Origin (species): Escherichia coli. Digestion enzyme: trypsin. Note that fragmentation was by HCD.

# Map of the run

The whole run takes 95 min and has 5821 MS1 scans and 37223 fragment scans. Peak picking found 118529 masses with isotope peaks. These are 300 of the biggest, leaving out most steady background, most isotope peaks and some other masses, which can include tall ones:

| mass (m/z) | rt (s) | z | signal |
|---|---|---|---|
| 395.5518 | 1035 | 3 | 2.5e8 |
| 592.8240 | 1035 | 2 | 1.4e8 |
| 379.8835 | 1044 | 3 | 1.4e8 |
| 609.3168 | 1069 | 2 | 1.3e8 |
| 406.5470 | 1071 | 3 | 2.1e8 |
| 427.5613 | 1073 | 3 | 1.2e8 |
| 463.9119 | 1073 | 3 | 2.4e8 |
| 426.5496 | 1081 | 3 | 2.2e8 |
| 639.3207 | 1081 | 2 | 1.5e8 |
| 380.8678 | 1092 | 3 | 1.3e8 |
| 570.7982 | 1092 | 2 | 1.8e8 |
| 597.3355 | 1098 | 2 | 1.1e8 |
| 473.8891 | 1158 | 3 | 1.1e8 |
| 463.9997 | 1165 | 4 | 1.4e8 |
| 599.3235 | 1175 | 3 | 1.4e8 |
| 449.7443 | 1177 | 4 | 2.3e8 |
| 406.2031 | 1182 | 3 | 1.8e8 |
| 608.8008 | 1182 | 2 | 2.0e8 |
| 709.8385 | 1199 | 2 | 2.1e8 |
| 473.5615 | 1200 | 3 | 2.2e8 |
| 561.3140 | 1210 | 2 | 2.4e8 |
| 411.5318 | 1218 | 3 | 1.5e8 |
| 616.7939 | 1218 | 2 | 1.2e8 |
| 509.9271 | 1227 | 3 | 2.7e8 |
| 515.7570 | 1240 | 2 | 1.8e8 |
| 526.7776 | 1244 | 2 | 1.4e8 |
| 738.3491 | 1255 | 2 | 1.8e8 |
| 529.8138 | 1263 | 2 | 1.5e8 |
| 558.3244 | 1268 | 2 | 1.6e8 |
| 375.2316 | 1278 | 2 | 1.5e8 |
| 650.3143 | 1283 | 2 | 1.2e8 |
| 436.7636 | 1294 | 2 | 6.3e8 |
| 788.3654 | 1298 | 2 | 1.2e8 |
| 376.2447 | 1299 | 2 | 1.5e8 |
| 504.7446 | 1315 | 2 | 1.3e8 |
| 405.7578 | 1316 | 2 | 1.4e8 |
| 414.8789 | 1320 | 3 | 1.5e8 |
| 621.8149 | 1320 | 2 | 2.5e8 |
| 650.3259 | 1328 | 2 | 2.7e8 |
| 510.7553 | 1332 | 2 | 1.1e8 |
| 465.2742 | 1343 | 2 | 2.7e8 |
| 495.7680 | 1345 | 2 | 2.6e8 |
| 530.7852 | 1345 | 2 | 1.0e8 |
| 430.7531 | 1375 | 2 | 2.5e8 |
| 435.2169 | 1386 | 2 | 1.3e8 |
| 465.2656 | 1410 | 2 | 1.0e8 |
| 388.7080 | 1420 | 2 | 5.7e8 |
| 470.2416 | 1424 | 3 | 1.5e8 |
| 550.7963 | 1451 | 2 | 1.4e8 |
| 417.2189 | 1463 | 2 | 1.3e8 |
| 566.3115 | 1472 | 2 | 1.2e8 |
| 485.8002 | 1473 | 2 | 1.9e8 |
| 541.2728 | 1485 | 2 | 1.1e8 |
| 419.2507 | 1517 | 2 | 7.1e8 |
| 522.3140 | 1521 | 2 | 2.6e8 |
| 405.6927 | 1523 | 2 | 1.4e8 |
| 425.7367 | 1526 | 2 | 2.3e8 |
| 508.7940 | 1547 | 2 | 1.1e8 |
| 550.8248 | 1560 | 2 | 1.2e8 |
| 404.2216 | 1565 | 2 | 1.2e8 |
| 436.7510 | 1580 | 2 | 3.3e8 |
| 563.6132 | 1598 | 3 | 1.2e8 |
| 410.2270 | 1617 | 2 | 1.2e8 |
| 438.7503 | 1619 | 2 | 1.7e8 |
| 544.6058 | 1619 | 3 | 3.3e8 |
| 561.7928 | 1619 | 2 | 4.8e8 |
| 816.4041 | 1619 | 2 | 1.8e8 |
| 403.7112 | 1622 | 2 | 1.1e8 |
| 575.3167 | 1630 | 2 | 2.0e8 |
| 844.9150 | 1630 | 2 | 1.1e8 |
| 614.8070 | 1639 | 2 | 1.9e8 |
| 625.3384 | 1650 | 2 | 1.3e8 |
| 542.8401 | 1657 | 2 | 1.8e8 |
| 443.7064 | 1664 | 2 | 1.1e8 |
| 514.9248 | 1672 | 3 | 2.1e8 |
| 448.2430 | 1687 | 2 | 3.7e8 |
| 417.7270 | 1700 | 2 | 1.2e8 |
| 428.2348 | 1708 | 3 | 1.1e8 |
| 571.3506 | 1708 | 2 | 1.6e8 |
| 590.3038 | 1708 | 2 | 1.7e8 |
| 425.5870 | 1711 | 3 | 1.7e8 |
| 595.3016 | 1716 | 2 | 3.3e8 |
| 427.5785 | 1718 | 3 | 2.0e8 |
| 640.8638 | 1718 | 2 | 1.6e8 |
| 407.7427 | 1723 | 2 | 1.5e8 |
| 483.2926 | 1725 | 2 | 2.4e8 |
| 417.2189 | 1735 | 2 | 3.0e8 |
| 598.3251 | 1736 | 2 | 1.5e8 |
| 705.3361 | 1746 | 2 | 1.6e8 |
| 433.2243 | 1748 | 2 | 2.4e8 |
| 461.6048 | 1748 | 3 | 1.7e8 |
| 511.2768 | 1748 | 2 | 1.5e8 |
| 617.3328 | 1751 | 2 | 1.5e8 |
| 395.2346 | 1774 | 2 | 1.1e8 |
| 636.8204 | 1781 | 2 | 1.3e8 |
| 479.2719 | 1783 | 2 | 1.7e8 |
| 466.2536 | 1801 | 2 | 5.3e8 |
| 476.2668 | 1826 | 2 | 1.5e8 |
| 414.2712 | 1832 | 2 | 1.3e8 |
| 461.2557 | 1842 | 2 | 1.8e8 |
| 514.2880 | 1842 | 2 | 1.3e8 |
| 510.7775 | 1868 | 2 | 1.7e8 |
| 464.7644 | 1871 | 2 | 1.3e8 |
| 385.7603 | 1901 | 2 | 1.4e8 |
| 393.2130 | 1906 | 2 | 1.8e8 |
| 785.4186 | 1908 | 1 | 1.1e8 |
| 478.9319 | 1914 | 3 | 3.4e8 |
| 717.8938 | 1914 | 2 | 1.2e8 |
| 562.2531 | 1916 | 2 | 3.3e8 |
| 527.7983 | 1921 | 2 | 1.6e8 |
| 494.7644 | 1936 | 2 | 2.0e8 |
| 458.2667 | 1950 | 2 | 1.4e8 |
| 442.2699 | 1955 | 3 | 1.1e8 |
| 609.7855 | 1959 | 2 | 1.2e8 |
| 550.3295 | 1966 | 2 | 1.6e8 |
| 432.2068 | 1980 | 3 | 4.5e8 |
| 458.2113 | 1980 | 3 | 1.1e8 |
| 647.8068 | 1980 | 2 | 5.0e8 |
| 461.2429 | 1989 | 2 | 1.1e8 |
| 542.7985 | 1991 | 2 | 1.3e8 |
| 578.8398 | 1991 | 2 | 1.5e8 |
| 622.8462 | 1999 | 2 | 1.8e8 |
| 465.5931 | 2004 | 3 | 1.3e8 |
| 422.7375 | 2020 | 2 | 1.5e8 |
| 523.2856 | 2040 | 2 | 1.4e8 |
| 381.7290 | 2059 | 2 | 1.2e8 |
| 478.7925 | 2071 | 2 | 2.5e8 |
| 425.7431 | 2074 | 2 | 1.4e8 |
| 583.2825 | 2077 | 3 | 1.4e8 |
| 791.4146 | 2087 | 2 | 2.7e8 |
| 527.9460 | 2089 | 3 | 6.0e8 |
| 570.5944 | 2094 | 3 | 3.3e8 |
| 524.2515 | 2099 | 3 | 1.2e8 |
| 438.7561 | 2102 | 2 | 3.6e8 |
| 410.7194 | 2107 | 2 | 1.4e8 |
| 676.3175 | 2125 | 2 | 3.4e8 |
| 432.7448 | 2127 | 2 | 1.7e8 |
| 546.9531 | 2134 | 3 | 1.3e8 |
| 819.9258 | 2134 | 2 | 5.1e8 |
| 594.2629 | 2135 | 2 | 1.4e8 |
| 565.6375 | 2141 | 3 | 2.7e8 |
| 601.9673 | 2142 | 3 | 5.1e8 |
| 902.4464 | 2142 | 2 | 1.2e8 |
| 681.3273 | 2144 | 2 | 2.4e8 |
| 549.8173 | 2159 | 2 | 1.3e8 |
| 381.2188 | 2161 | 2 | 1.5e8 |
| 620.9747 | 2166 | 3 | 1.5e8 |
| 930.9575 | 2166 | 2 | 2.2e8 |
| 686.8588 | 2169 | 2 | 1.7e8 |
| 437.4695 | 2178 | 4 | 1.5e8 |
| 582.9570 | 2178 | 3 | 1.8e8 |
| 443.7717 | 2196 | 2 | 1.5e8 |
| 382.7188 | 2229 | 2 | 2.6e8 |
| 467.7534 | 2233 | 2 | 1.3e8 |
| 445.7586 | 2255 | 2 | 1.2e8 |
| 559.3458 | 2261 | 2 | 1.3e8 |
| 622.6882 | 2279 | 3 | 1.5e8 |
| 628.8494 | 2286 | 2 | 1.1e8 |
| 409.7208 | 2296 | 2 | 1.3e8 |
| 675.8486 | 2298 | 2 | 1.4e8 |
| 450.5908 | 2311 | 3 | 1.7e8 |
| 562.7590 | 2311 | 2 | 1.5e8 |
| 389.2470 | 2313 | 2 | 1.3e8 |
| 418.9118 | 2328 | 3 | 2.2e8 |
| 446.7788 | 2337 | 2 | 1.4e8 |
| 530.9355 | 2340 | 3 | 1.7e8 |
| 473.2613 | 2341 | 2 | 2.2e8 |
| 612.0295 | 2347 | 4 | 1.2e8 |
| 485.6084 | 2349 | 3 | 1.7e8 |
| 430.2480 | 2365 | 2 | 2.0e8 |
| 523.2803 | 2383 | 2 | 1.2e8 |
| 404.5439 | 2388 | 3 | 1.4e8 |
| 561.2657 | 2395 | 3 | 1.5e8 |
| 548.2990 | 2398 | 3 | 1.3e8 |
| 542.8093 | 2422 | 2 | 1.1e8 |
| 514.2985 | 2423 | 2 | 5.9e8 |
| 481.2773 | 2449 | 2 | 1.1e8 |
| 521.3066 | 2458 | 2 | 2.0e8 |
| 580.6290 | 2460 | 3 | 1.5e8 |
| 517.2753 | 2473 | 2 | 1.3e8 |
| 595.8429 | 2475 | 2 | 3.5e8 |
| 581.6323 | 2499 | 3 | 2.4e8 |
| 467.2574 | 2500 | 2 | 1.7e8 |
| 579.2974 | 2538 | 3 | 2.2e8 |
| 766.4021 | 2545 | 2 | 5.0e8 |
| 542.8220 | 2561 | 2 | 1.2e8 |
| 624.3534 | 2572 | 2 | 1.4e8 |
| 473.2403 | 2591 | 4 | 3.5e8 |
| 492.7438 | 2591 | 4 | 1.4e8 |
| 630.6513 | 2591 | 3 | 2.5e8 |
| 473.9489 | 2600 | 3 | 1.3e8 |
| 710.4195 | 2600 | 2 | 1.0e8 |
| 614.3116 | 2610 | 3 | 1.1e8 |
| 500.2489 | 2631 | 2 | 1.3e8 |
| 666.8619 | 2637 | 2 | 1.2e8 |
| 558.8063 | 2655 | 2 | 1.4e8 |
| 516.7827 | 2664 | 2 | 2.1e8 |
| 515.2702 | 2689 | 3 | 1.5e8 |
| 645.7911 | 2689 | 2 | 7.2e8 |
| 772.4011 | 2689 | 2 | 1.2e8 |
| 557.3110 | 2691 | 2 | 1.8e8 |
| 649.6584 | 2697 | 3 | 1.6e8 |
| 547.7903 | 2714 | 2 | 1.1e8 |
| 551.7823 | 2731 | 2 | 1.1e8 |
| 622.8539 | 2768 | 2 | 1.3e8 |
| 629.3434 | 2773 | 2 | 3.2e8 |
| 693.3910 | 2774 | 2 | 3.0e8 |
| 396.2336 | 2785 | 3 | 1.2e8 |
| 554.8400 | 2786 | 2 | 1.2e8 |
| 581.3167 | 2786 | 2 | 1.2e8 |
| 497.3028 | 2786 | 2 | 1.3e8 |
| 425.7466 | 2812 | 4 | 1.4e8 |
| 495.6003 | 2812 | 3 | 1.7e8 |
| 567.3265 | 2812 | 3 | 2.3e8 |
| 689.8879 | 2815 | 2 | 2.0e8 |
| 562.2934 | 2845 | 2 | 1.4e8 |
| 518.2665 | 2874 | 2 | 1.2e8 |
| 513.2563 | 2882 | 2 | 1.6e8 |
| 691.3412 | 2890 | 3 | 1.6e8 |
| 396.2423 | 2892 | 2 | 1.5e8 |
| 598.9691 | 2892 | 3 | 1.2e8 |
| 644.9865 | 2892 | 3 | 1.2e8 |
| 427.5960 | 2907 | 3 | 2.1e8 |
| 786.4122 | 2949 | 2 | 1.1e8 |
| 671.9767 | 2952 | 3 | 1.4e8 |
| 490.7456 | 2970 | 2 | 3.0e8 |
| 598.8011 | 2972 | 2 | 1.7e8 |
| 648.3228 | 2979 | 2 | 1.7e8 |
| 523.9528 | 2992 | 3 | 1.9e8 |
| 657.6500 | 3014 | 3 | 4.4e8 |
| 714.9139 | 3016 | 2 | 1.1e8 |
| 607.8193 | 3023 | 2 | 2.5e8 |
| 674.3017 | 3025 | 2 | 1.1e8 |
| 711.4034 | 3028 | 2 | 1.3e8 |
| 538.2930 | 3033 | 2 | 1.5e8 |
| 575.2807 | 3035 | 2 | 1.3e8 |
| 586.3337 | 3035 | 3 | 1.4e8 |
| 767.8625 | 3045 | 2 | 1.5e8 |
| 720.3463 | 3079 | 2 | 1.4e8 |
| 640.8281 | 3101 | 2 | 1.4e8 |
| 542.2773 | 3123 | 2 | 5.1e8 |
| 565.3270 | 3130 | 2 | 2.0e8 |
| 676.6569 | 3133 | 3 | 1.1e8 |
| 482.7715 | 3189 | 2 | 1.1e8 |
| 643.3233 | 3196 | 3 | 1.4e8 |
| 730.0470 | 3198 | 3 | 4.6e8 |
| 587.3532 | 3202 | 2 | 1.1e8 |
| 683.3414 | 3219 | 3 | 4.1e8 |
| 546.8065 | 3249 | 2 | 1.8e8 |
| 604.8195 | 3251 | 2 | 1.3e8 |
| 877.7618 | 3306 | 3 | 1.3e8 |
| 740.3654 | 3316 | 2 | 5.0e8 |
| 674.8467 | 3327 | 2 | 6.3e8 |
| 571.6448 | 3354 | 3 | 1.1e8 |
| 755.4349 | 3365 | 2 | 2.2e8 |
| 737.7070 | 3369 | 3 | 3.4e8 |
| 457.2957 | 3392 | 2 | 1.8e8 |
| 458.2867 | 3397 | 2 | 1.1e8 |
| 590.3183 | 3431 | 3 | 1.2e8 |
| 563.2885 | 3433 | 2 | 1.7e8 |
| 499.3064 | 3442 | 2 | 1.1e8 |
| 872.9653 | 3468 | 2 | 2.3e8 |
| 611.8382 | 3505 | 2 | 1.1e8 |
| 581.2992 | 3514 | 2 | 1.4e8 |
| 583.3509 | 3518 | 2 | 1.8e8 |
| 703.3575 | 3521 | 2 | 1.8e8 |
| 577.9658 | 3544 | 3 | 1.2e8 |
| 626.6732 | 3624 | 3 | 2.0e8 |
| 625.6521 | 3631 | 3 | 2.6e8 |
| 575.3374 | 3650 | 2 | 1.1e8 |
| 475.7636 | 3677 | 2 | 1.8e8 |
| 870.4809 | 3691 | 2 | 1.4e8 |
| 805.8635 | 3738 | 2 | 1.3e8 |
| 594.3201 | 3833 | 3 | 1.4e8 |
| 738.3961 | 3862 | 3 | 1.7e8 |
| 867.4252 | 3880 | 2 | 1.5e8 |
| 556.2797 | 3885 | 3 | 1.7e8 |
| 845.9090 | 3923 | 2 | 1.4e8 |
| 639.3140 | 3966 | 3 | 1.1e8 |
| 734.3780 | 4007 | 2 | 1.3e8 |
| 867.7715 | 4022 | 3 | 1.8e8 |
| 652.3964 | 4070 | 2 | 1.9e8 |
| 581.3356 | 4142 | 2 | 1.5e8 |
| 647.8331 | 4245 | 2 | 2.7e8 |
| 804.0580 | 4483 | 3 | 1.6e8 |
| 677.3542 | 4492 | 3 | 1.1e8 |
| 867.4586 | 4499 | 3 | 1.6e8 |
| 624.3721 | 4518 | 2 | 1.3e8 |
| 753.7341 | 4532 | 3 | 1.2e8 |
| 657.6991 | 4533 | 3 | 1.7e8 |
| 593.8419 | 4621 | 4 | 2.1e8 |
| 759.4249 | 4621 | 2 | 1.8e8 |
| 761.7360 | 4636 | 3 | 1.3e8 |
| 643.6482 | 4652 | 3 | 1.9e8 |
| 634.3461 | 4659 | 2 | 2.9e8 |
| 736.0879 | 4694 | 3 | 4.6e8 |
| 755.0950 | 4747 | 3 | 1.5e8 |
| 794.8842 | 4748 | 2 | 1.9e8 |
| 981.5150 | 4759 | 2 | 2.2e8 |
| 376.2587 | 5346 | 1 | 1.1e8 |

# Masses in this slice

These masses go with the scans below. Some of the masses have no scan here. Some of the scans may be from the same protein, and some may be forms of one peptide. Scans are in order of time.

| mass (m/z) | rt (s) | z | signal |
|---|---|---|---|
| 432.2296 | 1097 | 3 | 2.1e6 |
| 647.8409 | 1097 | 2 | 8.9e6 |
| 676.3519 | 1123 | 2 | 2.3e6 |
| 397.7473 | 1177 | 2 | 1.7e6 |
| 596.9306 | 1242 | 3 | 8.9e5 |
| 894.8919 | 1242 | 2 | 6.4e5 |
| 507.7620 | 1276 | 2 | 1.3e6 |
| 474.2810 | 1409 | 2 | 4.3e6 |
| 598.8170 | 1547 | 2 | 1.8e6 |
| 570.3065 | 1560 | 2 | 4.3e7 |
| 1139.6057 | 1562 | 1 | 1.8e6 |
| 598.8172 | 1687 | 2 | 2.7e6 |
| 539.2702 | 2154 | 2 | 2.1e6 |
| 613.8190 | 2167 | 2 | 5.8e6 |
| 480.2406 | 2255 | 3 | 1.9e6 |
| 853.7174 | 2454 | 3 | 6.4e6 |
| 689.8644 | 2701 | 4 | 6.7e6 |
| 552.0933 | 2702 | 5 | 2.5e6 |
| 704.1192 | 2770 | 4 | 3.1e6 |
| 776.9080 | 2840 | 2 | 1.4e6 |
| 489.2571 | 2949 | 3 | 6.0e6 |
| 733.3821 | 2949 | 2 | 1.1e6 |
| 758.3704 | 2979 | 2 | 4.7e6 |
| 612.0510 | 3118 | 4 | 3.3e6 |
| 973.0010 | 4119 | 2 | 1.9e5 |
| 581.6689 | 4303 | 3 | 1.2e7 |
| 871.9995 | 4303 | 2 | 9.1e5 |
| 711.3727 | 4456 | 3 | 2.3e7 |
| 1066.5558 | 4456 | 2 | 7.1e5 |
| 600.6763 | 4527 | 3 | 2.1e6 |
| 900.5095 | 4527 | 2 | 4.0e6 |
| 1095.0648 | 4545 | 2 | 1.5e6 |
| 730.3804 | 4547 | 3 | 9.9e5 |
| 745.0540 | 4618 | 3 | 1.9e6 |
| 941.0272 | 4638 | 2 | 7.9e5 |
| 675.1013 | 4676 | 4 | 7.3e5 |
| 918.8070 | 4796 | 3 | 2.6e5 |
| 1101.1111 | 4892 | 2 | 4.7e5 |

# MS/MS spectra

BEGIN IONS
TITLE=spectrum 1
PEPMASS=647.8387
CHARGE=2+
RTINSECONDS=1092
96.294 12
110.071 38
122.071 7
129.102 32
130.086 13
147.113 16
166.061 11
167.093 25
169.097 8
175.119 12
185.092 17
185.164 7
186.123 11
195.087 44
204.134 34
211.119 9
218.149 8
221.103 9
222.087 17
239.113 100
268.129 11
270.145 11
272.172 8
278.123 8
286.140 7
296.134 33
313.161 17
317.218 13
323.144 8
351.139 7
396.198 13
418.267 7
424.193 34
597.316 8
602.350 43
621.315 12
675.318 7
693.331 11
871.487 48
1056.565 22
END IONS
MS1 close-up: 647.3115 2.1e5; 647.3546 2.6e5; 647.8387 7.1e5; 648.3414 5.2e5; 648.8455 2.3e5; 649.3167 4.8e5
Putative IDs:
1) THGQPATPSTIGK, probability 0.99
From: Adenylosuccinate lyase (purB, P0AB89)
Annotation: 147.113 = y1; 204.134 = y2; 317.218 = y3; 418.267 = y4; 602.350 = y6; 871.487 = y9; 1056.565 = y11; 597.316 = y12++; 239.113 = b2; 296.134 = b3; 424.193 = b4; 693.331 = b7; 129.102 = y1-H2O; 130.086 = y1-NH3; 186.123 = y2-H2O; 221.103 = b2-H2O; 278.123 = b3-H2O; 675.318 = b7-H2O; 211.119 = a2; 396.198 = a4; 167.093 = HG-CO internal; 169.097 = PA internal; 185.092 = PS internal; 195.087 = HG internal; 268.129 = TPS-H2O internal; 270.145 = PAT internal; 286.140 = TPS internal; 323.144 = HGQ internal; 110.071 = immonium H

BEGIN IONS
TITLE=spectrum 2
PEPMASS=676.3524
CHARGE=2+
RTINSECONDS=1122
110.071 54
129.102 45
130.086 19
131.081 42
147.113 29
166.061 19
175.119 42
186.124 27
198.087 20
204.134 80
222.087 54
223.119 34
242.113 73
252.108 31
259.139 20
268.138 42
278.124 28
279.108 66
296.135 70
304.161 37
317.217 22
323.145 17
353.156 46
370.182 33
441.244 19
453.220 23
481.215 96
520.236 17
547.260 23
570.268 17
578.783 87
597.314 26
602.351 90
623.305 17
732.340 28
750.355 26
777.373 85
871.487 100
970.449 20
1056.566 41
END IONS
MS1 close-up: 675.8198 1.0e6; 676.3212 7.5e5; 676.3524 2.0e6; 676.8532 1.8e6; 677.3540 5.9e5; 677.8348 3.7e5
Compared with scan 1, this peptide measures about 57.03 Da heavier. Shared peaks include scan 1's y1, y2, y3, y6, y9, y11 and y12++. Shifted by that mass: that scan's b2 to 296.135, b3 to 353.156, b4 to 481.215, b7 to 750.355.
Putative IDs:
1) (cam)-THGQPATPSTIGK, probability 0.70
From: Adenylosuccinate lyase (purB, P0AB89), if the peptide is right
Annotation: 147.113 = y1; 204.134 = y2; 317.217 = y3; 602.351 = y6; 871.487 = y9; 1056.566 = y11; 597.314 = y12++; 296.135 = b2; 353.156 = b3; 481.215 = b4; 750.355 = b7; 129.102 = y1-H2O; 130.086 = y1-NH3; 186.124 = y2-H2O; 278.124 = b2-H2O; 732.340 = b7-H2O; 131.081 = a1; 268.138 = a2; 453.220 = a4; 323.145 = HGQ internal; 110.071 = immonium H

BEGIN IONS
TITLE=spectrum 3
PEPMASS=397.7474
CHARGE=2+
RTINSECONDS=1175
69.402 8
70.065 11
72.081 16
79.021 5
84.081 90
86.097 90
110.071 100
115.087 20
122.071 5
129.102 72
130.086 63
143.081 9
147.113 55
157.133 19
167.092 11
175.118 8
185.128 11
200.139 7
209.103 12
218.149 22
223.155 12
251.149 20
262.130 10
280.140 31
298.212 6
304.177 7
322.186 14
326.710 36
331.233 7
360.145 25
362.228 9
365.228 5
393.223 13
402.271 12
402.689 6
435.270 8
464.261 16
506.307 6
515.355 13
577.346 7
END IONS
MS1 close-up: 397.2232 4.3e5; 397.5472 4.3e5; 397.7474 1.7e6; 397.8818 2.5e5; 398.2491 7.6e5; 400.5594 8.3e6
Putative IDs:
1) LAAHAAIK, probability 0.75
2) LAAHAIAK, probability 0.25
From: Adenylosuccinate lyase (purB, P0AB89), if the peptide is right
Annotation for the leading candidate: 147.113 = y1; 331.233 = y3; 402.271 = y4; 185.128 = b2; 393.223 = b4; 464.261 = b5; 129.102 = y1-H2O; 130.086 = y1-NH3; 157.133 = a2; 365.228 = a4; 115.087 = AA-CO internal; 143.081 = AA internal; 209.103 = AH internal; 280.140 = AAH internal; 84.081 = immonium K-NH3; 86.097 = immonium L/I; 110.071 = immonium H

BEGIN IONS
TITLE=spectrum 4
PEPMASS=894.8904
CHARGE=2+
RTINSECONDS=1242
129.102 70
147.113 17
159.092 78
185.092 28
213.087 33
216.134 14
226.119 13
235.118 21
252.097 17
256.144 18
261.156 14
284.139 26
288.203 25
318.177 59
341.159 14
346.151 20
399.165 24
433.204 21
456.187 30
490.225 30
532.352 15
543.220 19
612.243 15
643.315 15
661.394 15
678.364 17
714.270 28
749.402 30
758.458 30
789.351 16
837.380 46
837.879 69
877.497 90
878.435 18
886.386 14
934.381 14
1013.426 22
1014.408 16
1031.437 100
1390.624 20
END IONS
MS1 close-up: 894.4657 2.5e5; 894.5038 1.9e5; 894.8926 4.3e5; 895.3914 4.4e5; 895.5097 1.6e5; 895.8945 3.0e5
Putative IDs:
1) DPWGSSKPGGNSEGN(deam)GNK, probability 0.98
From: Protein HflK (hflK, P0ABC8)
Annotation: 147.113 = y1; 261.156 = y2; 318.177 = y3; 433.204 = y4; 490.225 = y5; 934.381 = y10; 1031.437 = y11; 1390.624 = y15; 837.380 = y17++; 213.087 = b2; 399.165 = b3; 456.187 = b4; 543.220 = b5; 129.102 = y1-H2O; 1013.426 = y11-H2O; 1014.408 = y11-NH3; 612.243 = b6-H2O; 185.092 = a2; 886.386 = prec-NH3++; 216.134 = SK internal; 256.144 = PW-CO internal; 284.139 = PW internal; 341.159 = PWG internal; 643.315 = PWGSSK internal; 159.092 = immonium W; 837.879 = y17++ iso1

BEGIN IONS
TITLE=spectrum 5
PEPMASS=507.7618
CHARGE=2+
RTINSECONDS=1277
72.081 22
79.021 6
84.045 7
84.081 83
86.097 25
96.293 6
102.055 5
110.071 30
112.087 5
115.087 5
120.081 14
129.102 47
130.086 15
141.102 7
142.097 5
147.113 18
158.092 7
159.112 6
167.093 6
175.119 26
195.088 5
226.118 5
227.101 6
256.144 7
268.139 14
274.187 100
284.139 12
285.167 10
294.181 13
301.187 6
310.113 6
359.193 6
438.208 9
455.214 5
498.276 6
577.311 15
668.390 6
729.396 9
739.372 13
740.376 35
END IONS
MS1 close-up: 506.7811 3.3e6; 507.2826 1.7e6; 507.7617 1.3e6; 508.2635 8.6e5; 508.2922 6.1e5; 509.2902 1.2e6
Putative IDs:
1) KDGHPWFK, probability 0.99
From: Transcriptional regulatory protein CpxR (cpxR, P0AE89)
Annotation: 147.113 = y1; 294.181 = y2; 577.311 = y4; 438.208 = b4; 129.102 = y1-H2O; 130.086 = y1-NH3; 226.118 = b2-H2O; 227.101 = b2-NH3; 310.113 = DGH internal; 84.081 = immonium K-NH3; 110.071 = immonium H; 120.081 = immonium F

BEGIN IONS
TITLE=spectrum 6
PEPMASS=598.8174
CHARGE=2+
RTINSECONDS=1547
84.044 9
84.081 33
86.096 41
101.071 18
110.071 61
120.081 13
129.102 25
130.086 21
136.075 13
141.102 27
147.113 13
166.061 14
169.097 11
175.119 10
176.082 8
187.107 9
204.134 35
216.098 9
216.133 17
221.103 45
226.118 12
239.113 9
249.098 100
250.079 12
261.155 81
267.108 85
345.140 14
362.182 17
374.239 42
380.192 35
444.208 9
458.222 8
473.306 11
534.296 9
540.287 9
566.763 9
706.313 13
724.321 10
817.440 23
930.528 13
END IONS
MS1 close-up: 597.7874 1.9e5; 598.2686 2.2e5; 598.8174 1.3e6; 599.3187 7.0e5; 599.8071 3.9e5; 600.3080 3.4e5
Putative IDs: no peptide assigned

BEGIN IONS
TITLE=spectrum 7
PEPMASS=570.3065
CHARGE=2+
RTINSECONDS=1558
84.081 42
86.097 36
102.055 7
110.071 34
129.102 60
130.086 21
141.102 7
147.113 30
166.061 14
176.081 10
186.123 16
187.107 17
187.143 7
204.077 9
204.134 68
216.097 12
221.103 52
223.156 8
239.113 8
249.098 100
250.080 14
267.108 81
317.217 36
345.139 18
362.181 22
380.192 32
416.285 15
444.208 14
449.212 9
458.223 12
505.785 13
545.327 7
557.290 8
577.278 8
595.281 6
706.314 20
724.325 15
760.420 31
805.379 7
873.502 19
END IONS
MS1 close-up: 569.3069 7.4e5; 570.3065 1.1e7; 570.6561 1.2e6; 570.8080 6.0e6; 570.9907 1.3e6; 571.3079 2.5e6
Putative IDs:
1) EHLSQEVLGK, probability 0.99
From: Transcriptional regulatory protein CpxR (cpxR, P0AE89)
Annotation: 147.113 = y1; 204.134 = y2; 317.217 = y3; 416.285 = y4; 545.327 = y5; 760.420 = y7; 873.502 = y8; 505.785 = y9++; 267.108 = b2; 380.192 = b3; 595.281 = b5; 724.325 = b6; 129.102 = y1-H2O; 130.086 = y1-NH3; 186.123 = y2-H2O; 187.107 = y2-NH3; 249.098 = b2-H2O; 362.181 = b3-H2O; 449.212 = b4-H2O; 706.314 = b6-H2O; 805.379 = b7-H2O; 102.055 = a1; 239.113 = a2; 216.097 = SQ internal; 345.139 = SQE internal; 444.208 = SQEV internal; 458.223 = LSQE internal; 84.081 = immonium K-NH3; 86.097 = immonium L/I; 110.071 = immonium H

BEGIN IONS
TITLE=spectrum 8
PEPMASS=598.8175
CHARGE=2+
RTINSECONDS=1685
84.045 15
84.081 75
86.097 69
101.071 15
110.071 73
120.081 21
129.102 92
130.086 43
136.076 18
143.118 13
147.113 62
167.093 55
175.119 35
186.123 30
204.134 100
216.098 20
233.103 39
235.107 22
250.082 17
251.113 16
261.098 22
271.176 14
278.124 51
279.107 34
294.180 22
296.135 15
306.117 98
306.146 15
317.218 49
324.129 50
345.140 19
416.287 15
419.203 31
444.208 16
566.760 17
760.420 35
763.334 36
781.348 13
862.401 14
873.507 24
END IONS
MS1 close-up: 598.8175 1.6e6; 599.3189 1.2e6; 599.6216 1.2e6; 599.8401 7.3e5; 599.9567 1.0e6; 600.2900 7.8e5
Compared with scan 7, this peptide measures about 57.02 Da heavier. Shared peaks include scan 7's y1, y2, y3, y4, y7 and y8. Moved by the same mass: scan 7's b2 to 324.129, b6 to 781.348.
Putative IDs:
1) EH(cam)LSQEVLGK, probability 0.50
2) (cam)-EHLSQEVLGK, probability 0.20
From: Transcriptional regulatory protein CpxR (cpxR, P0AE89), if the peptide is right
Annotation for the leading candidate: 147.113 = y1; 204.134 = y2; 317.218 = y3; 416.287 = y4; 760.420 = y7; 873.507 = y8; 324.129 = b2; 781.348 = b6; 129.102 = y1-H2O; 130.086 = y1-NH3; 186.123 = y2-H2O; 306.117 = b2-H2O; 419.203 = b3-H2O; 763.334 = b6-H2O; 862.401 = b7-H2O; 296.135 = a2; 216.098 = SQ internal; 345.140 = SQE internal; 444.208 = SQEV internal; 84.045 = immonium E-H2O; 84.081 = immonium K-NH3; 86.097 = immonium L/I; 101.071 = immonium Q; 110.071 = immonium H

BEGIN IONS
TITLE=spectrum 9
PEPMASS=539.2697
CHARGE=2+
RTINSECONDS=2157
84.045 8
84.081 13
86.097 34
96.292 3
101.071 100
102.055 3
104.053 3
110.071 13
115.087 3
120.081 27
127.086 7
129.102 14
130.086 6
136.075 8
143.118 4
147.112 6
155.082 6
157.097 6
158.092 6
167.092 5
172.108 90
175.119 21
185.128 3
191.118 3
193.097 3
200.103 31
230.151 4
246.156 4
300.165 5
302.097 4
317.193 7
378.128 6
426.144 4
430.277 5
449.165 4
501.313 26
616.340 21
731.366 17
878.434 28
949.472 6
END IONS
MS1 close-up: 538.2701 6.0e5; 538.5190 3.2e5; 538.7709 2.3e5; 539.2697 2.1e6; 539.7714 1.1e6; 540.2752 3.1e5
Putative IDs:
1) (cam)-AAFDDAIAAR, probability 0.85
From: Protein HflK (hflK, P0ABC8)
Annotation: 175.119 = y1; 246.156 = y2; 317.193 = y3; 430.277 = y4; 501.313 = y5; 616.340 = y6; 731.366 = y7; 878.434 = y8; 949.472 = y9; 200.103 = b2; 158.092 = y1-NH3; 300.165 = y3-NH3; 101.071 = a1; 172.108 = a2; 185.128 = AI internal; 302.097 = DDA internal; 378.128 = FDD internal; 449.165 = AFDD internal; 86.097 = immonium L/I; 120.081 = immonium F

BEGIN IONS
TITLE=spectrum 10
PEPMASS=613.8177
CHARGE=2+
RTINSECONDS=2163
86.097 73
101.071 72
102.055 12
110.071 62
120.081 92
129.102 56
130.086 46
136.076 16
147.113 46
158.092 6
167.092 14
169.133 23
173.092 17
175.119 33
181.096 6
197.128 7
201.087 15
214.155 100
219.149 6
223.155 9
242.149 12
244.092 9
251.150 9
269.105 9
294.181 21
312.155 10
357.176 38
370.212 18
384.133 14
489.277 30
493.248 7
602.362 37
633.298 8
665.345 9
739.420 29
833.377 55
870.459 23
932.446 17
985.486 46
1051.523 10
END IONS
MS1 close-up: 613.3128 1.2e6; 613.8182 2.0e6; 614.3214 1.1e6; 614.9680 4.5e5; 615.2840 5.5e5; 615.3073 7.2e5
Putative IDs:
1) (cam)-AIDMHISNLR, probability 0.70
From: Transcriptional regulatory protein CpxR (cpxR, P0AE89), if the peptide is right
Annotation: 175.119 = y1; 489.277 = y4; 602.362 = y5; 739.420 = y6; 370.212 = y6++; 870.459 = y7; 985.486 = y8; 493.248 = y8++; 242.149 = b2; 357.176 = b3; 158.092 = y1-NH3; 101.071 = a1; 214.155 = a2; 223.155 = HI-CO internal; 251.150 = HI internal; 269.105 = MH internal; 384.133 = DMH internal; 86.097 = immonium L/I; 110.071 = immonium H

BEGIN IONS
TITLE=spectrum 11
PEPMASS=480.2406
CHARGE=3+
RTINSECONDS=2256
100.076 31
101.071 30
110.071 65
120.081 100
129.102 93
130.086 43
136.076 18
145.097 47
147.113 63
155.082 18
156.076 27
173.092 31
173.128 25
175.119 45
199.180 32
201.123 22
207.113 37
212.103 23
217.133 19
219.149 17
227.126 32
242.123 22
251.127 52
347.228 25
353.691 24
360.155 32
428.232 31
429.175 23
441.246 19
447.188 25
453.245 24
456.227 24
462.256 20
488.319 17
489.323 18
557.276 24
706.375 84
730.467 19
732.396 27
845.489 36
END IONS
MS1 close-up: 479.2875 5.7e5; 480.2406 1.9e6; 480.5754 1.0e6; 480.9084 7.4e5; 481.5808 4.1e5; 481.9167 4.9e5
Putative IDs: unassigned

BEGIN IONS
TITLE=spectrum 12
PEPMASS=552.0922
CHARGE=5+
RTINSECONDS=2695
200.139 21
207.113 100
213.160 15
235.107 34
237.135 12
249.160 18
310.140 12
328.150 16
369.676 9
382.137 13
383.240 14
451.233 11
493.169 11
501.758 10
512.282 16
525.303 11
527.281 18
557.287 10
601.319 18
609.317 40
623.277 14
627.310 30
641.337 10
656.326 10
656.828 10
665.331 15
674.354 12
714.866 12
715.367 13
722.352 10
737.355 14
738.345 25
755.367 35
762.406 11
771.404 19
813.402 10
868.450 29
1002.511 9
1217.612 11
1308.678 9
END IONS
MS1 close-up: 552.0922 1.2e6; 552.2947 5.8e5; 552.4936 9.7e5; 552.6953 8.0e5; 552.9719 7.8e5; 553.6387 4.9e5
Putative IDs:
1) AYIVSQGHLIAHGTPTEILQDEHVK, probability 0.90
From: Lipopolysaccharide export system ATP-binding protein LptB (lptB, P0A9V3)
Annotation: 383.240 = y3; 512.282 = y4; 627.310 = y5; 755.367 = y6; 868.450 = y7; 1308.678 = y11; 235.107 = b2; 674.354 = b13++; 737.355 = y6-H2O; 738.345 = y6-NH3; 369.676 = y6-NH3++; 207.113 = a2; 213.160 = IV internal; 237.135 = HV internal; 310.140 = PTE-H2O internal; 328.150 = PTE internal; 382.137 = DEH internal

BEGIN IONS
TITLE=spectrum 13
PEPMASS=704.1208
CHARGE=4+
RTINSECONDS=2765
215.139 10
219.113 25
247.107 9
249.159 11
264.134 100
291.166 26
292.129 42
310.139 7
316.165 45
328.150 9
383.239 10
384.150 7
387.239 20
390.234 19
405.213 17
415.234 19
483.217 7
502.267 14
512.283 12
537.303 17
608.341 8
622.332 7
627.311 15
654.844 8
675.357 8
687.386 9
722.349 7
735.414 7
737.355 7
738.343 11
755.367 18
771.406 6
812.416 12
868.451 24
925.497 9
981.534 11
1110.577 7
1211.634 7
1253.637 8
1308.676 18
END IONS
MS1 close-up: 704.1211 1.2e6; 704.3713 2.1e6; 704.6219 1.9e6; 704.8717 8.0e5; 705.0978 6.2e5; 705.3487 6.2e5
Putative IDs:
1) (cam)-AYIVSQGHLIAHGTPTEILQDEHVK, probability 0.40
From: Lipopolysaccharide export system ATP-binding protein LptB (lptB, P0A9V3), if the peptide is right
Annotation: 383.239 = y3; 512.283 = y4; 627.311 = y5; 755.367 = y6; 868.451 = y7; 981.534 = y8; 1110.577 = y9; 1211.634 = y10; 1308.676 = y11; 654.844 = y11++; 292.129 = b2; 405.213 = b3; 737.355 = y6-H2O; 738.343 = y6-NH3; 264.134 = a2; 310.139 = PTE-H2O internal; 328.150 = PTE internal

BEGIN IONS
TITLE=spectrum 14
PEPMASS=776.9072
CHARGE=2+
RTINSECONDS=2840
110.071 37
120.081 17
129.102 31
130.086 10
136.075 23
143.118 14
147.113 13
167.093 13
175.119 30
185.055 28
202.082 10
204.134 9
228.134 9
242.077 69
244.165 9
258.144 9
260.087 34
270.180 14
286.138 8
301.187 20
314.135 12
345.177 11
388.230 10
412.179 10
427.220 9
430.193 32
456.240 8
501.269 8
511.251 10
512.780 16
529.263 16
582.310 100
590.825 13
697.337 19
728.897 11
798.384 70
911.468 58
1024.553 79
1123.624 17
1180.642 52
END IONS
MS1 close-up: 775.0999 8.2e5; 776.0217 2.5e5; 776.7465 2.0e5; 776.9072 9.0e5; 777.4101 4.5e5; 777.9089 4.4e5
Putative IDs:
1) DSGLGVLITDH(cam)NVR, probability 0.75
From: Lipopolysaccharide export system ATP-binding protein LptB (lptB, P0A9V3), if the peptide is right
Annotation: 175.119 = y1; 388.230 = y3; 582.310 = y4; 697.337 = y5; 798.384 = y6; 911.468 = y7; 456.240 = y7++; 1024.553 = y8; 512.780 = y8++; 1123.624 = y9; 1180.642 = y10; 590.825 = y10++; 260.087 = b3; 430.193 = b5; 529.263 = b6; 185.055 = b2-H2O; 242.077 = b3-H2O; 412.179 = b5-H2O; 511.251 = b6-H2O; 501.269 = a6; 228.134 = GLG internal; 258.144 = SGL internal; 270.180 = LGV internal; 110.071 = immonium H

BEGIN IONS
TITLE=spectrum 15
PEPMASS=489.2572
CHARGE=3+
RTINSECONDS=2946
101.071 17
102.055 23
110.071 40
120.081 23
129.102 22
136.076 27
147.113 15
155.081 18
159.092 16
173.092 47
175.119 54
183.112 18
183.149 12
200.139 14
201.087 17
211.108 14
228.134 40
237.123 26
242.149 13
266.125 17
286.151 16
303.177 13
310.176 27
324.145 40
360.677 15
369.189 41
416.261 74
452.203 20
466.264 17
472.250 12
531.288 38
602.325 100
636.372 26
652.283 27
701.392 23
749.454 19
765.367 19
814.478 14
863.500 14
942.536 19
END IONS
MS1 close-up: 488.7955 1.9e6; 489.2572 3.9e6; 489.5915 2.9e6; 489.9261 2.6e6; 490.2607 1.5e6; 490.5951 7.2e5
Putative IDs:
1) AEWHQLVADLQR, probability 0.99
From: Acetolactate synthase (AU473_02595, A0AAN1ADV0)
Annotation: 175.119 = y1; 303.177 = y2; 416.261 = y3; 531.288 = y4; 602.325 = y5; 701.392 = y6; 814.478 = y7; 942.536 = y8; 201.087 = b2; 652.283 = b5; 765.367 = b6; 286.151 = y2-NH3; 173.092 = a2; 242.149 = QL internal; 266.125 = HQ internal; 324.145 = WH internal; 452.203 = WHQ internal; 101.071 = immonium Q; 102.055 = immonium E; 110.071 = immonium H; 159.092 = immonium W
Probably mixed in: INLGIGVYK [z=2] - 147.113 = y1; 228.134 = b2; 310.176 = y2; 466.264 = y4; 636.372 = y6; 749.454 = y7; 863.500 = y8

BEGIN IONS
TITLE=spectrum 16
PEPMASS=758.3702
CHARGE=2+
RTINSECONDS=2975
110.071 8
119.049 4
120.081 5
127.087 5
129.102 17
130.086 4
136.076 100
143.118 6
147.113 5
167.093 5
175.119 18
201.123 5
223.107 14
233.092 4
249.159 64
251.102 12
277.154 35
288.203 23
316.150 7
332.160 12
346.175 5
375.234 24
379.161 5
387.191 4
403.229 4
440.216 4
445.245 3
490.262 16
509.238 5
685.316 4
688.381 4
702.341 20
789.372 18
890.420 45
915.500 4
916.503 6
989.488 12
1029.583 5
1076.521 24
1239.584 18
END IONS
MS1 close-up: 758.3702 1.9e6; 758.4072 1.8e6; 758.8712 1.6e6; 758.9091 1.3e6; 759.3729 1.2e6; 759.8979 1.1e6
Putative IDs:
1) YLYSVTSPDDSLR, probability 0.99
From: Protein HflK (hflK, P0ABC8)
Annotation: 175.119 = y1; 288.203 = y2; 375.234 = y3; 490.262 = y4; 702.341 = y6; 789.372 = y7; 890.420 = y8; 989.488 = y9; 1076.521 = y10; 1239.584 = y11; 277.154 = b2; 440.216 = b3; 685.316 = y6-NH3; 509.238 = b4-H2O; 249.159 = a2; 201.123 = VT internal; 223.107 = YS-CO internal; 233.092 = YS-H2O internal; 251.102 = YS internal; 316.150 = DSL internal; 136.076 = immonium Y

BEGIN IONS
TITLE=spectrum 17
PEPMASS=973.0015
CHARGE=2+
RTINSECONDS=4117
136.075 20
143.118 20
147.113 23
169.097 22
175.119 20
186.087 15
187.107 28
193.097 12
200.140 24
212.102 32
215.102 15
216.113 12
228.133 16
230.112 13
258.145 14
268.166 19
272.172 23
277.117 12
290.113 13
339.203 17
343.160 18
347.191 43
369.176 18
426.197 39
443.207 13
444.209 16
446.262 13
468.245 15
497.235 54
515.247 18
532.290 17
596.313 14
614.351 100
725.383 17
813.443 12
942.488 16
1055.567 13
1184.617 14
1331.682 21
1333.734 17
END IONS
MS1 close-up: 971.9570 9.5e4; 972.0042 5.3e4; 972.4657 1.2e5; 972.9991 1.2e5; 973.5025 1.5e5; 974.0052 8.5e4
Putative IDs:
1) DVQTAVFEIEAQPAVAEK, probability 0.99
From: Acetolactate synthase (AU473_02595, A0AAN1ADV0)
Annotation: 147.113 = y1; 347.191 = y3; 446.262 = y4; 614.351 = y6; 813.443 = y8; 942.488 = y9; 1055.567 = y10; 1184.617 = y11; 1331.682 = y12; 215.102 = b2; 343.160 = b3; 444.209 = b4; 515.247 = b5; 258.145 = y2-H2O; 725.383 = y7-NH3; 426.197 = b4-H2O; 497.235 = b5-H2O; 187.107 = a2; 169.097 = PA internal; 200.140 = VQ-CO internal; 212.102 = QT-H2O internal; 228.133 = VQ internal; 230.112 = QT internal; 268.166 = PAV internal; 277.117 = FE internal; 339.203 = PAVA internal; 468.245 = PAVAE internal

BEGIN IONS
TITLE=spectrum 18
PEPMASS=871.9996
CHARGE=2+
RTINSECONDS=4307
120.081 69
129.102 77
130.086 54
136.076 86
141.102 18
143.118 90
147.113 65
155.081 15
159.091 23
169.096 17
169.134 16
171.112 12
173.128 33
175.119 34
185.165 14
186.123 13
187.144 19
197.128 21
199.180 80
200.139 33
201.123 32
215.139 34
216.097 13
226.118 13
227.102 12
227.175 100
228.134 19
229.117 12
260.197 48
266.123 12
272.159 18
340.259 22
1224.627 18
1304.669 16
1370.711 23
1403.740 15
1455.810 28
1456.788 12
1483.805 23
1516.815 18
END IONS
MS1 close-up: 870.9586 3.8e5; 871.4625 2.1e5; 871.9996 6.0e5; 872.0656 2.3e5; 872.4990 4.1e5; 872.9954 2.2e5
Putative IDs:
1) ILLVDDDRELTSLLK, probability 0.90
From: Transcriptional regulatory protein CpxR (cpxR, P0AE89)
Annotation: 147.113 = y1; 260.197 = y2; 1304.669 = y11; 1403.740 = y12; 1516.815 = y13; 227.175 = b2; 340.259 = b3; 1370.711 = b12; 1483.805 = b13; 129.102 = y1-H2O; 130.086 = y1-NH3; 199.180 = a2; 1455.810 = a13

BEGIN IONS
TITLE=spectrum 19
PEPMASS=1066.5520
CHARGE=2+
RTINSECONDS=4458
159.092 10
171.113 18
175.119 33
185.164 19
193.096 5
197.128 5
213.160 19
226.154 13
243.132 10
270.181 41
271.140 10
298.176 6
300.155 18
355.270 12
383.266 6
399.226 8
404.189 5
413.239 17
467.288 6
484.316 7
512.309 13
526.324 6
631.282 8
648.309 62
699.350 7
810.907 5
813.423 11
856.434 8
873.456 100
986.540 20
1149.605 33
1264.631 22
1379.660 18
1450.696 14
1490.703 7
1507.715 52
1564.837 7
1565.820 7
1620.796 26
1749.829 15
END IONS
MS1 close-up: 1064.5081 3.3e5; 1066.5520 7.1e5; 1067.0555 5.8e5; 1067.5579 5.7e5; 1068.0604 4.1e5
Putative IDs:
1) VLGLELGADDYLPKPFNDR, probability 0.99
From: Transcriptional regulatory protein CpxR (cpxR, P0AE89)
Annotation: 175.119 = y1; 404.189 = y3; 648.309 = y5; 873.456 = y7; 986.540 = y8; 1149.605 = y9; 1264.631 = y10; 1379.660 = y11; 1450.696 = y12; 1507.715 = y13; 1620.796 = y14; 810.907 = y14++; 1749.829 = y15; 213.160 = b2; 270.181 = b3; 383.266 = b4; 512.309 = b5; 631.282 = y5-NH3; 856.434 = y7-NH3; 1564.837 = b15-NH3; 185.164 = a2; 355.270 = a4; 484.316 = a5; 171.113 = LG internal; 226.154 = PK internal; 243.132 = LE internal; 300.155 = GLE internal; 413.239 = LGLE internal; 699.350 = PKPFND internal

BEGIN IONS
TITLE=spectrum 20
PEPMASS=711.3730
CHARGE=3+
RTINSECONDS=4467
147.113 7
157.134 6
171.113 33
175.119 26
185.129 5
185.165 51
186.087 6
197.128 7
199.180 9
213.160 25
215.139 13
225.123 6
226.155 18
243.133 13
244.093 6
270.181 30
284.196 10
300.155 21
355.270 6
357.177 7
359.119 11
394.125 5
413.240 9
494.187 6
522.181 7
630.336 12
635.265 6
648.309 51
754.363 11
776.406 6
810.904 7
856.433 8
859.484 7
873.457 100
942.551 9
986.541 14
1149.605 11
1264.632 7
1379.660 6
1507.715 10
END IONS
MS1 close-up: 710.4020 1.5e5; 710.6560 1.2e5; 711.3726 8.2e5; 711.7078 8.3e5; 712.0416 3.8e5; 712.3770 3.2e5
The same neutral mass as scan 19, in a different charge state and at about the same time. Recurring here: scan 19's y5, y7, y8, y9, y10, y11, y13 and y14++.
Putative IDs:
1) VLGLELGADDYLPKPFNDR, probability 0.99
From: Transcriptional regulatory protein CpxR (cpxR, P0AE89)
Annotation: 175.119 = y1; 648.309 = y5; 776.406 = y6; 873.457 = y7; 986.541 = y8; 1149.605 = y9; 1264.632 = y10; 1379.660 = y11; 1507.715 = y13; 754.363 = y13++; 810.904 = y14++; 213.160 = b2; 270.181 = b3; 856.433 = y7-NH3; 185.165 = a2; 171.113 = LG internal; 215.139 = LE-CO internal; 225.123 = LE-H2O internal; 226.155 = PK internal; 243.133 = LE internal; 244.093 = GAD internal; 284.196 = LGL internal; 300.155 = GLE internal; 357.177 = LGAD internal; 359.119 = GADD internal; 394.125 = DDY internal; 413.240 = LGLE internal

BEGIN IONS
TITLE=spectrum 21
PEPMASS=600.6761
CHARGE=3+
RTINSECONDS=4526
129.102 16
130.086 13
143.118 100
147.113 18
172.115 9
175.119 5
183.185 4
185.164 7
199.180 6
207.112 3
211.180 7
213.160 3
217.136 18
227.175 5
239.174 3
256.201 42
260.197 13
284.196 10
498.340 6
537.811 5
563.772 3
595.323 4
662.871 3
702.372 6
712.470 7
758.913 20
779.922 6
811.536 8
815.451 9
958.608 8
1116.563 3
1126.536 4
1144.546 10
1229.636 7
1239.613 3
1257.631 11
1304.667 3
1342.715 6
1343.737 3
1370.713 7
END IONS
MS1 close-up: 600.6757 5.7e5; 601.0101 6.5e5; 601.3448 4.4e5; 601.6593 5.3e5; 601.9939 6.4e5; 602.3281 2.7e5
Relative to scan 18, the neutral mass is about 57.02 Da heavier. The peaks in common include scan 18's y1, y2 and y11. Moved by the same mass: scan 18's b2 to 284.196.
Putative IDs:
1) (cam)-ILLVDDDRELTSLLK, probability 0.85
From: Transcriptional regulatory protein CpxR (cpxR, P0AE89)
Annotation: 147.113 = y1; 260.197 = y2; 537.811 = y9++; 595.323 = y10++; 1304.667 = y11; 702.372 = y12++; 758.913 = y13++; 815.451 = y14++; 284.196 = b2; 129.102 = y1-H2O; 130.086 = y1-NH3; 143.118 = a1; 256.201 = a2; 185.164 = LV-CO internal; 199.180 = LL-CO internal; 213.160 = LV internal; 227.175 = LL internal

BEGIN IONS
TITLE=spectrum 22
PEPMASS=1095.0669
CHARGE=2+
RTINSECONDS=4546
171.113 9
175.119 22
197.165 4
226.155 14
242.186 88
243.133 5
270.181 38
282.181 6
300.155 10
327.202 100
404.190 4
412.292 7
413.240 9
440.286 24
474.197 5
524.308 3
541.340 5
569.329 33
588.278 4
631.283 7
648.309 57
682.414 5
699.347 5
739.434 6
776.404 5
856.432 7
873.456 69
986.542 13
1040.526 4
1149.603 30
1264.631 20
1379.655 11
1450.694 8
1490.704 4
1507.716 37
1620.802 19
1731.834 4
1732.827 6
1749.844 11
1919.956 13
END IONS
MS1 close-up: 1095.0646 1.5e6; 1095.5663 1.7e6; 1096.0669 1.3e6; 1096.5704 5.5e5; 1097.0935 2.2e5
Relative to scan 20, this peptide measures about 57.02 Da heavier. Shared peaks include that scan's y5, y6, y7, y8, y9, y10, y11 and y13. Moved by the same mass: that scan's b2 to 270.181, b3 to 327.202.
Putative IDs:
1) (cam)-VLGLELGADDYLPKPFNDR, probability 0.70
From: Transcriptional regulatory protein CpxR (cpxR, P0AE89), if the peptide is right
Annotation: 175.119 = y1; 404.190 = y3; 648.309 = y5; 776.404 = y6; 873.456 = y7; 986.542 = y8; 1149.603 = y9; 1264.631 = y10; 1379.655 = y11; 1450.694 = y12; 1507.716 = y13; 1620.802 = y14; 1749.844 = y15; 1919.956 = y17; 270.181 = b2; 327.202 = b3; 440.286 = b4; 569.329 = b5; 682.414 = b6; 739.434 = b7; 1040.526 = b10; 631.283 = y5-NH3; 856.432 = y7-NH3; 1731.834 = y15-H2O; 1732.827 = y15-NH3; 242.186 = a2; 412.292 = a4; 171.113 = LG internal; 226.155 = PK internal; 243.133 = LE internal; 300.155 = GLE internal; 413.240 = LGLE internal; 474.197 = PFND internal; 699.347 = PKPFND internal

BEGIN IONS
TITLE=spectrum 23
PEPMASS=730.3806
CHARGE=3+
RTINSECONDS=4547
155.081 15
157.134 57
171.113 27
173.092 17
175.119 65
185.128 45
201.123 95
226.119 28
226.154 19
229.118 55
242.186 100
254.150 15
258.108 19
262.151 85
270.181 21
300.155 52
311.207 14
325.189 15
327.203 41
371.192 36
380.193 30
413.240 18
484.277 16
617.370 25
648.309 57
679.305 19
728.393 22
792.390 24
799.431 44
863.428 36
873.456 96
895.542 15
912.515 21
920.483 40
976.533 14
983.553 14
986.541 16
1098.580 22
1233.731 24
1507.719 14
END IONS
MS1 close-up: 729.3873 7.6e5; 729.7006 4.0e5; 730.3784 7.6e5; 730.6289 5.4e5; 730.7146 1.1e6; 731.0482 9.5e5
Putative IDs:
1) (cam)-VLGLELGADDYLPKPFNDR, probability 0.35
From: Transcriptional regulatory protein CpxR (cpxR, P0AE89), if the peptide is right
Annotation: 175.119 = y1; 648.309 = y5; 873.456 = y7; 986.541 = y8; 1507.719 = y13; 270.181 = b2; 327.203 = b3; 380.193 = y6-NH3++; 242.186 = a2; 300.155 = GLE internal; 371.192 = ELGA internal; 413.240 = LGLE internal

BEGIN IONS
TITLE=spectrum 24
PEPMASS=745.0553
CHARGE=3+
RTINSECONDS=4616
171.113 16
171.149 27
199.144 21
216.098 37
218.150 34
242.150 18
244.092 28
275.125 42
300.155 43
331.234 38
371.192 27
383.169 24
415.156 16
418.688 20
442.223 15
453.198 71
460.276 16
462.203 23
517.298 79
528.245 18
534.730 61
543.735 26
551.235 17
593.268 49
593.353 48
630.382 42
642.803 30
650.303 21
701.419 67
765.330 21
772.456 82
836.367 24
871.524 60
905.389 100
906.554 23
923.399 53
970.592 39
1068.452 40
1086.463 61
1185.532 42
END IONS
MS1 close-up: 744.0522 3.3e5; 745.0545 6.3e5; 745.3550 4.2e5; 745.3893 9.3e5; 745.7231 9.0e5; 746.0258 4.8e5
Putative IDs:
1) (cam)-DAGNIIIDDDDISLLPLHAR, probability 0.35
From: Lipopolysaccharide export system ATP-binding protein LptB (lptB, P0A9V3), if the peptide is right
Annotation: 593.353 = y5; 906.554 = y8; 244.092 = b2; 415.156 = b4; 528.245 = b5; 216.098 = a2

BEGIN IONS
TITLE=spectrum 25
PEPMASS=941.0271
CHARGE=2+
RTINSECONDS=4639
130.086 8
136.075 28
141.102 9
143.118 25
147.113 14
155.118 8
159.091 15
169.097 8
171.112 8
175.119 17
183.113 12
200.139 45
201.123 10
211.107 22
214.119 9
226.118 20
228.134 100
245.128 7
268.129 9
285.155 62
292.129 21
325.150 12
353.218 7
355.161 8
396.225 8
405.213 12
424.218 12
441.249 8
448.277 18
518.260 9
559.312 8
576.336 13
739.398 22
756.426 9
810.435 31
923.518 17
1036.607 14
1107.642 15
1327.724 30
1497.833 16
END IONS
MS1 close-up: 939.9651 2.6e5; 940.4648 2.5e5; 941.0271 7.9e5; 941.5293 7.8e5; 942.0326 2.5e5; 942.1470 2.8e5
Putative IDs:
1) NLGVGIGYALIAYQSTLK, probability 0.99
From: Adenylosuccinate lyase (purB, P0AB89)
Annotation: 147.113 = y1; 448.277 = y4; 576.336 = y5; 739.398 = y6; 810.435 = y7; 923.518 = y8; 1036.607 = y9; 1107.642 = y10; 1327.724 = y12; 1497.833 = y14; 228.134 = b2; 285.155 = b3; 441.249 = b5; 130.086 = y1-NH3; 559.312 = y5-NH3; 211.107 = b2-NH3; 268.129 = b3-NH3; 424.218 = b5-NH3; 200.139 = a2; 143.118 = LG-CO internal; 171.112 = LG internal; 214.119 = GVG internal; 292.129 = YQ internal; 405.213 = IGYA internal; 136.075 = immonium Y

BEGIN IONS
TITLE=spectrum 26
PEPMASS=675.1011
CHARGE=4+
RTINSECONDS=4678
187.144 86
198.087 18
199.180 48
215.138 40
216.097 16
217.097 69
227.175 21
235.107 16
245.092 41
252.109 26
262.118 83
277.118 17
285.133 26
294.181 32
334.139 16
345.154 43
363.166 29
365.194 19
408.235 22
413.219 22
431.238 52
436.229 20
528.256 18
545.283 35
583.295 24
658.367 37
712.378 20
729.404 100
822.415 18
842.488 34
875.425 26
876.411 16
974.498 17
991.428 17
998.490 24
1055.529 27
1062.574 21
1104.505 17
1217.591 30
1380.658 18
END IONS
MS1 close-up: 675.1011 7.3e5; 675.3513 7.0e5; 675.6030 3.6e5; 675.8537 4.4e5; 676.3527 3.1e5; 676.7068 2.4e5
Putative IDs:
1) FNTILIDFDRDVWGYIALNHFK, probability 0.90
From: Adenylosuccinate lyase (purB, P0AB89)
Annotation: 294.181 = y2; 431.238 = y3; 545.283 = y4; 658.367 = y5; 729.404 = y6; 842.488 = y7; 1062.574 = y9; 998.490 = y16++; 262.118 = b2; 363.166 = b3; 528.256 = y4-NH3; 712.378 = y6-NH3; 245.092 = b2-NH3; 345.154 = b3-H2O; 187.144 = TI-CO internal; 198.087 = NT-H2O internal; 199.180 = IL-CO internal; 215.138 = TI internal; 216.097 = NT internal; 227.175 = IL internal; 252.109 = NH internal; 285.133 = HF internal; 365.194 = LNH internal; 436.229 = ALNH internal

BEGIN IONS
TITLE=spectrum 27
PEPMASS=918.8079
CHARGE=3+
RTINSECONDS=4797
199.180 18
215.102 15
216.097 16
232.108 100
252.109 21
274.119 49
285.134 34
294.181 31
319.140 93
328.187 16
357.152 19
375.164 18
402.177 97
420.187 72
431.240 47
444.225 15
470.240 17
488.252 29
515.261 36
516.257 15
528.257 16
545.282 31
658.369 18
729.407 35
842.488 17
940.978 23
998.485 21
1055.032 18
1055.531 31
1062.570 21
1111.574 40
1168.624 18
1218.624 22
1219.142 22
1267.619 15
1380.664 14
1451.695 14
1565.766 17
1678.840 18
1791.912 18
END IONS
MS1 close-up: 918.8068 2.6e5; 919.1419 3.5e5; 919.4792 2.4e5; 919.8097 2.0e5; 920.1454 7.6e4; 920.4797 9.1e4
Against scan 26, this peptide measures about 57.03 Da heavier. Shared peaks include that scan's y2, y3, y4, y5, y6, y7, y9 and y16++. Moved by the same mass: that scan's b2 to 319.140, b3 to 420.187.
Putative IDs:
1) (cam)-FNTILIDFDRDVWGYIALNHFK, probability 0.70
From: Adenylosuccinate lyase (purB, P0AB89), if the peptide is right
Annotation: 294.181 = y2; 431.240 = y3; 545.282 = y4; 658.369 = y5; 729.407 = y6; 842.488 = y7; 1062.570 = y9; 940.978 = y15++; 998.485 = y16++; 1055.032 = y17++; 1111.574 = y18++; 319.140 = b2; 420.187 = b3; 528.257 = y4-NH3; 402.177 = b3-H2O; 515.261 = b4-H2O; 215.102 = DV internal; 216.097 = NT internal; 252.109 = NH internal; 285.134 = HF internal; 1055.531 = y17++ iso1

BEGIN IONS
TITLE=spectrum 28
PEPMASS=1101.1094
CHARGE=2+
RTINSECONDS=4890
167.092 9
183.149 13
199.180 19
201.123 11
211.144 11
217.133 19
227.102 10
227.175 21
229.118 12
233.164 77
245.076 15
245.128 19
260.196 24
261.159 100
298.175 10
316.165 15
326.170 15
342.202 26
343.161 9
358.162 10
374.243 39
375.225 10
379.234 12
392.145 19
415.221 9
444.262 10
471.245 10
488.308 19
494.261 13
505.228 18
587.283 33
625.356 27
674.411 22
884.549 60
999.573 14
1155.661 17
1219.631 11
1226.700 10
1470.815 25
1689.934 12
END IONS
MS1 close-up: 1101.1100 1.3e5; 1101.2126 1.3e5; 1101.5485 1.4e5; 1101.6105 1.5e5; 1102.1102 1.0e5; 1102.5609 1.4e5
Putative IDs:
1) FILLDEPFAGVDPISVIDIK, probability 0.99
From: Lipopolysaccharide export system ATP-binding protein LptB (lptB, P0A9V3)
Annotation: 260.196 = y2; 375.225 = y3; 488.308 = y4; 674.411 = y6; 884.549 = y8; 999.573 = y9; 1155.661 = y11; 1226.700 = y12; 1470.815 = y14; 261.159 = b2; 374.243 = b3; 233.164 = a2; 183.149 = PI-CO internal; 199.180 = IL-CO internal; 201.123 = IS internal; 211.144 = PI internal; 217.133 = PF-CO internal; 227.102 = EP internal; 227.175 = IL internal; 229.118 = LD internal; 245.076 = DE internal; 245.128 = PF internal; 298.175 = PIS internal; 316.165 = PFA internal; 326.170 = DPI internal; 342.202 = LLD internal; 343.161 = AGVD internal; 358.162 = LDE internal; 415.221 = SVID internal; 471.245 = LLDE internal; 587.283 = PFAGVD internal; 625.356 = PISVID internal

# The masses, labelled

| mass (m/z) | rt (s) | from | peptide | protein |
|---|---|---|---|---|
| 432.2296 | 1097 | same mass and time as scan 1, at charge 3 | THGQPATPSTIGK | purB |
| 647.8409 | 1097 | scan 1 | THGQPATPSTIGK | purB |
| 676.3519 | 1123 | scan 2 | (cam)-THGQPATPSTIGK (uncertain) | purB, if the peptide is right |
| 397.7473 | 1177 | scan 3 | LAAHAAIK (uncertain) | purB, if the peptide is right |
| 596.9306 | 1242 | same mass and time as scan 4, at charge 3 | DPWGSSKPGGNSEGN(deam)GNK | hflK |
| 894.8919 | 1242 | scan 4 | DPWGSSKPGGNSEGN(deam)GNK | hflK |
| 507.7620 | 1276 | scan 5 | KDGHPWFK | cpxR |
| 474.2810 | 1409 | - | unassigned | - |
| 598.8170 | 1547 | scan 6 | unassigned | - |
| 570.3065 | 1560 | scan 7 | EHLSQEVLGK | cpxR |
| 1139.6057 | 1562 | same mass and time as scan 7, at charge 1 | EHLSQEVLGK | cpxR |
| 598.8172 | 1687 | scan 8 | EH(cam)LSQEVLGK (uncertain) | cpxR, if the peptide is right |
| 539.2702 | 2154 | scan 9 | (cam)-AAFDDAIAAR | hflK |
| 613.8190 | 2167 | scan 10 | (cam)-AIDMHISNLR (uncertain) | cpxR, if the peptide is right |
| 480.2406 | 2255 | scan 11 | unassigned | - |
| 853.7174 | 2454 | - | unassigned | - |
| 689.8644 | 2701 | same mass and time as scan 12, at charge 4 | AYIVSQGHLIAHGTPTEILQDEHVK | lptB |
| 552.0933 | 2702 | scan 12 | AYIVSQGHLIAHGTPTEILQDEHVK | lptB |
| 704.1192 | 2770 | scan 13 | (cam)-AYIVSQGHLIAHGTPTEILQDEHVK (only a guess) | lptB, if the peptide is right |
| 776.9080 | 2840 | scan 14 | DSGLGVLITDH(cam)NVR (uncertain) | lptB, if the peptide is right |
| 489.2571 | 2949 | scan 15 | AEWHQLVADLQR | Acetolactate synthase (A0AAN1ADV0) |
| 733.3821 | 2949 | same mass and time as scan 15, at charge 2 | AEWHQLVADLQR | Acetolactate synthase (A0AAN1ADV0) |
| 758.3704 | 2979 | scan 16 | YLYSVTSPDDSLR | hflK |
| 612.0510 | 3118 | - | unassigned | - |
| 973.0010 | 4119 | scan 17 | DVQTAVFEIEAQPAVAEK | Acetolactate synthase (A0AAN1ADV0) |
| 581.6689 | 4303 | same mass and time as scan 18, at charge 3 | ILLVDDDRELTSLLK | cpxR |
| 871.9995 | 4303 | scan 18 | ILLVDDDRELTSLLK | cpxR |
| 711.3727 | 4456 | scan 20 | VLGLELGADDYLPKPFNDR | cpxR |
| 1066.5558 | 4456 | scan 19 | VLGLELGADDYLPKPFNDR | cpxR |
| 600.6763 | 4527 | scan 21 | (cam)-ILLVDDDRELTSLLK | cpxR |
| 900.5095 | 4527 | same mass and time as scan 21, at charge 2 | (cam)-ILLVDDDRELTSLLK | cpxR |
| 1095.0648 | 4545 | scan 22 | (cam)-VLGLELGADDYLPKPFNDR (uncertain) | cpxR, if the peptide is right |
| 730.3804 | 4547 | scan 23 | (cam)-VLGLELGADDYLPKPFNDR (only a guess) | cpxR, if the peptide is right |
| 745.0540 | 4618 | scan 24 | (cam)-DAGNIIIDDDDISLLPLHAR (only a guess) | lptB, if the peptide is right |
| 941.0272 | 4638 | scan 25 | NLGVGIGYALIAYQSTLK | purB |
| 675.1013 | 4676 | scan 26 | FNTILIDFDRDVWGYIALNHFK | purB |
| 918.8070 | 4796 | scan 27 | (cam)-FNTILIDFDRDVWGYIALNHFK (uncertain) | purB, if the peptide is right |
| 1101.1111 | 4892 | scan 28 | FILLDEPFAGVDPISVIDIK | lptB |

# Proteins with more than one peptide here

- Scans 1, 25 and 26: 3 peptides of Adenylosuccinate lyase (purB, P0AB89). These scans cover residues 170-182, 264-285 and 345-362 of its 456 residues. Scans 2, 3 and 27 may belong here too.
- Scans 4, 9 and 16: 3 peptides of Protein HflK (hflK, P0ABC8). These scans cover residues 14-31, 173-185 and 249-258 of its 419 residues.
- Scans 5, 7, 18, 19, 20 and 21: 4 peptides of Transcriptional regulatory protein CpxR (cpxR, P0AE89). These scans cover residues 4-18, 87-105, 179-188 and 212-219 of its 232 residues. Scans 8, 10, 22 and 23 may belong here too.
- Scans 12 and 28: 2 peptides of Lipopolysaccharide export system ATP-binding protein LptB (lptB, P0A9V3). These scans cover residues 158-177 and 207-231 of its 241 residues. Scans 13, 14 and 24 may belong here too.
- Scans 15 and 17: 2 peptides of Acetolactate synthase (AU473_02595, A0AAN1ADV0). These scans cover residues 173-190 and 344-355 of its 562 residues.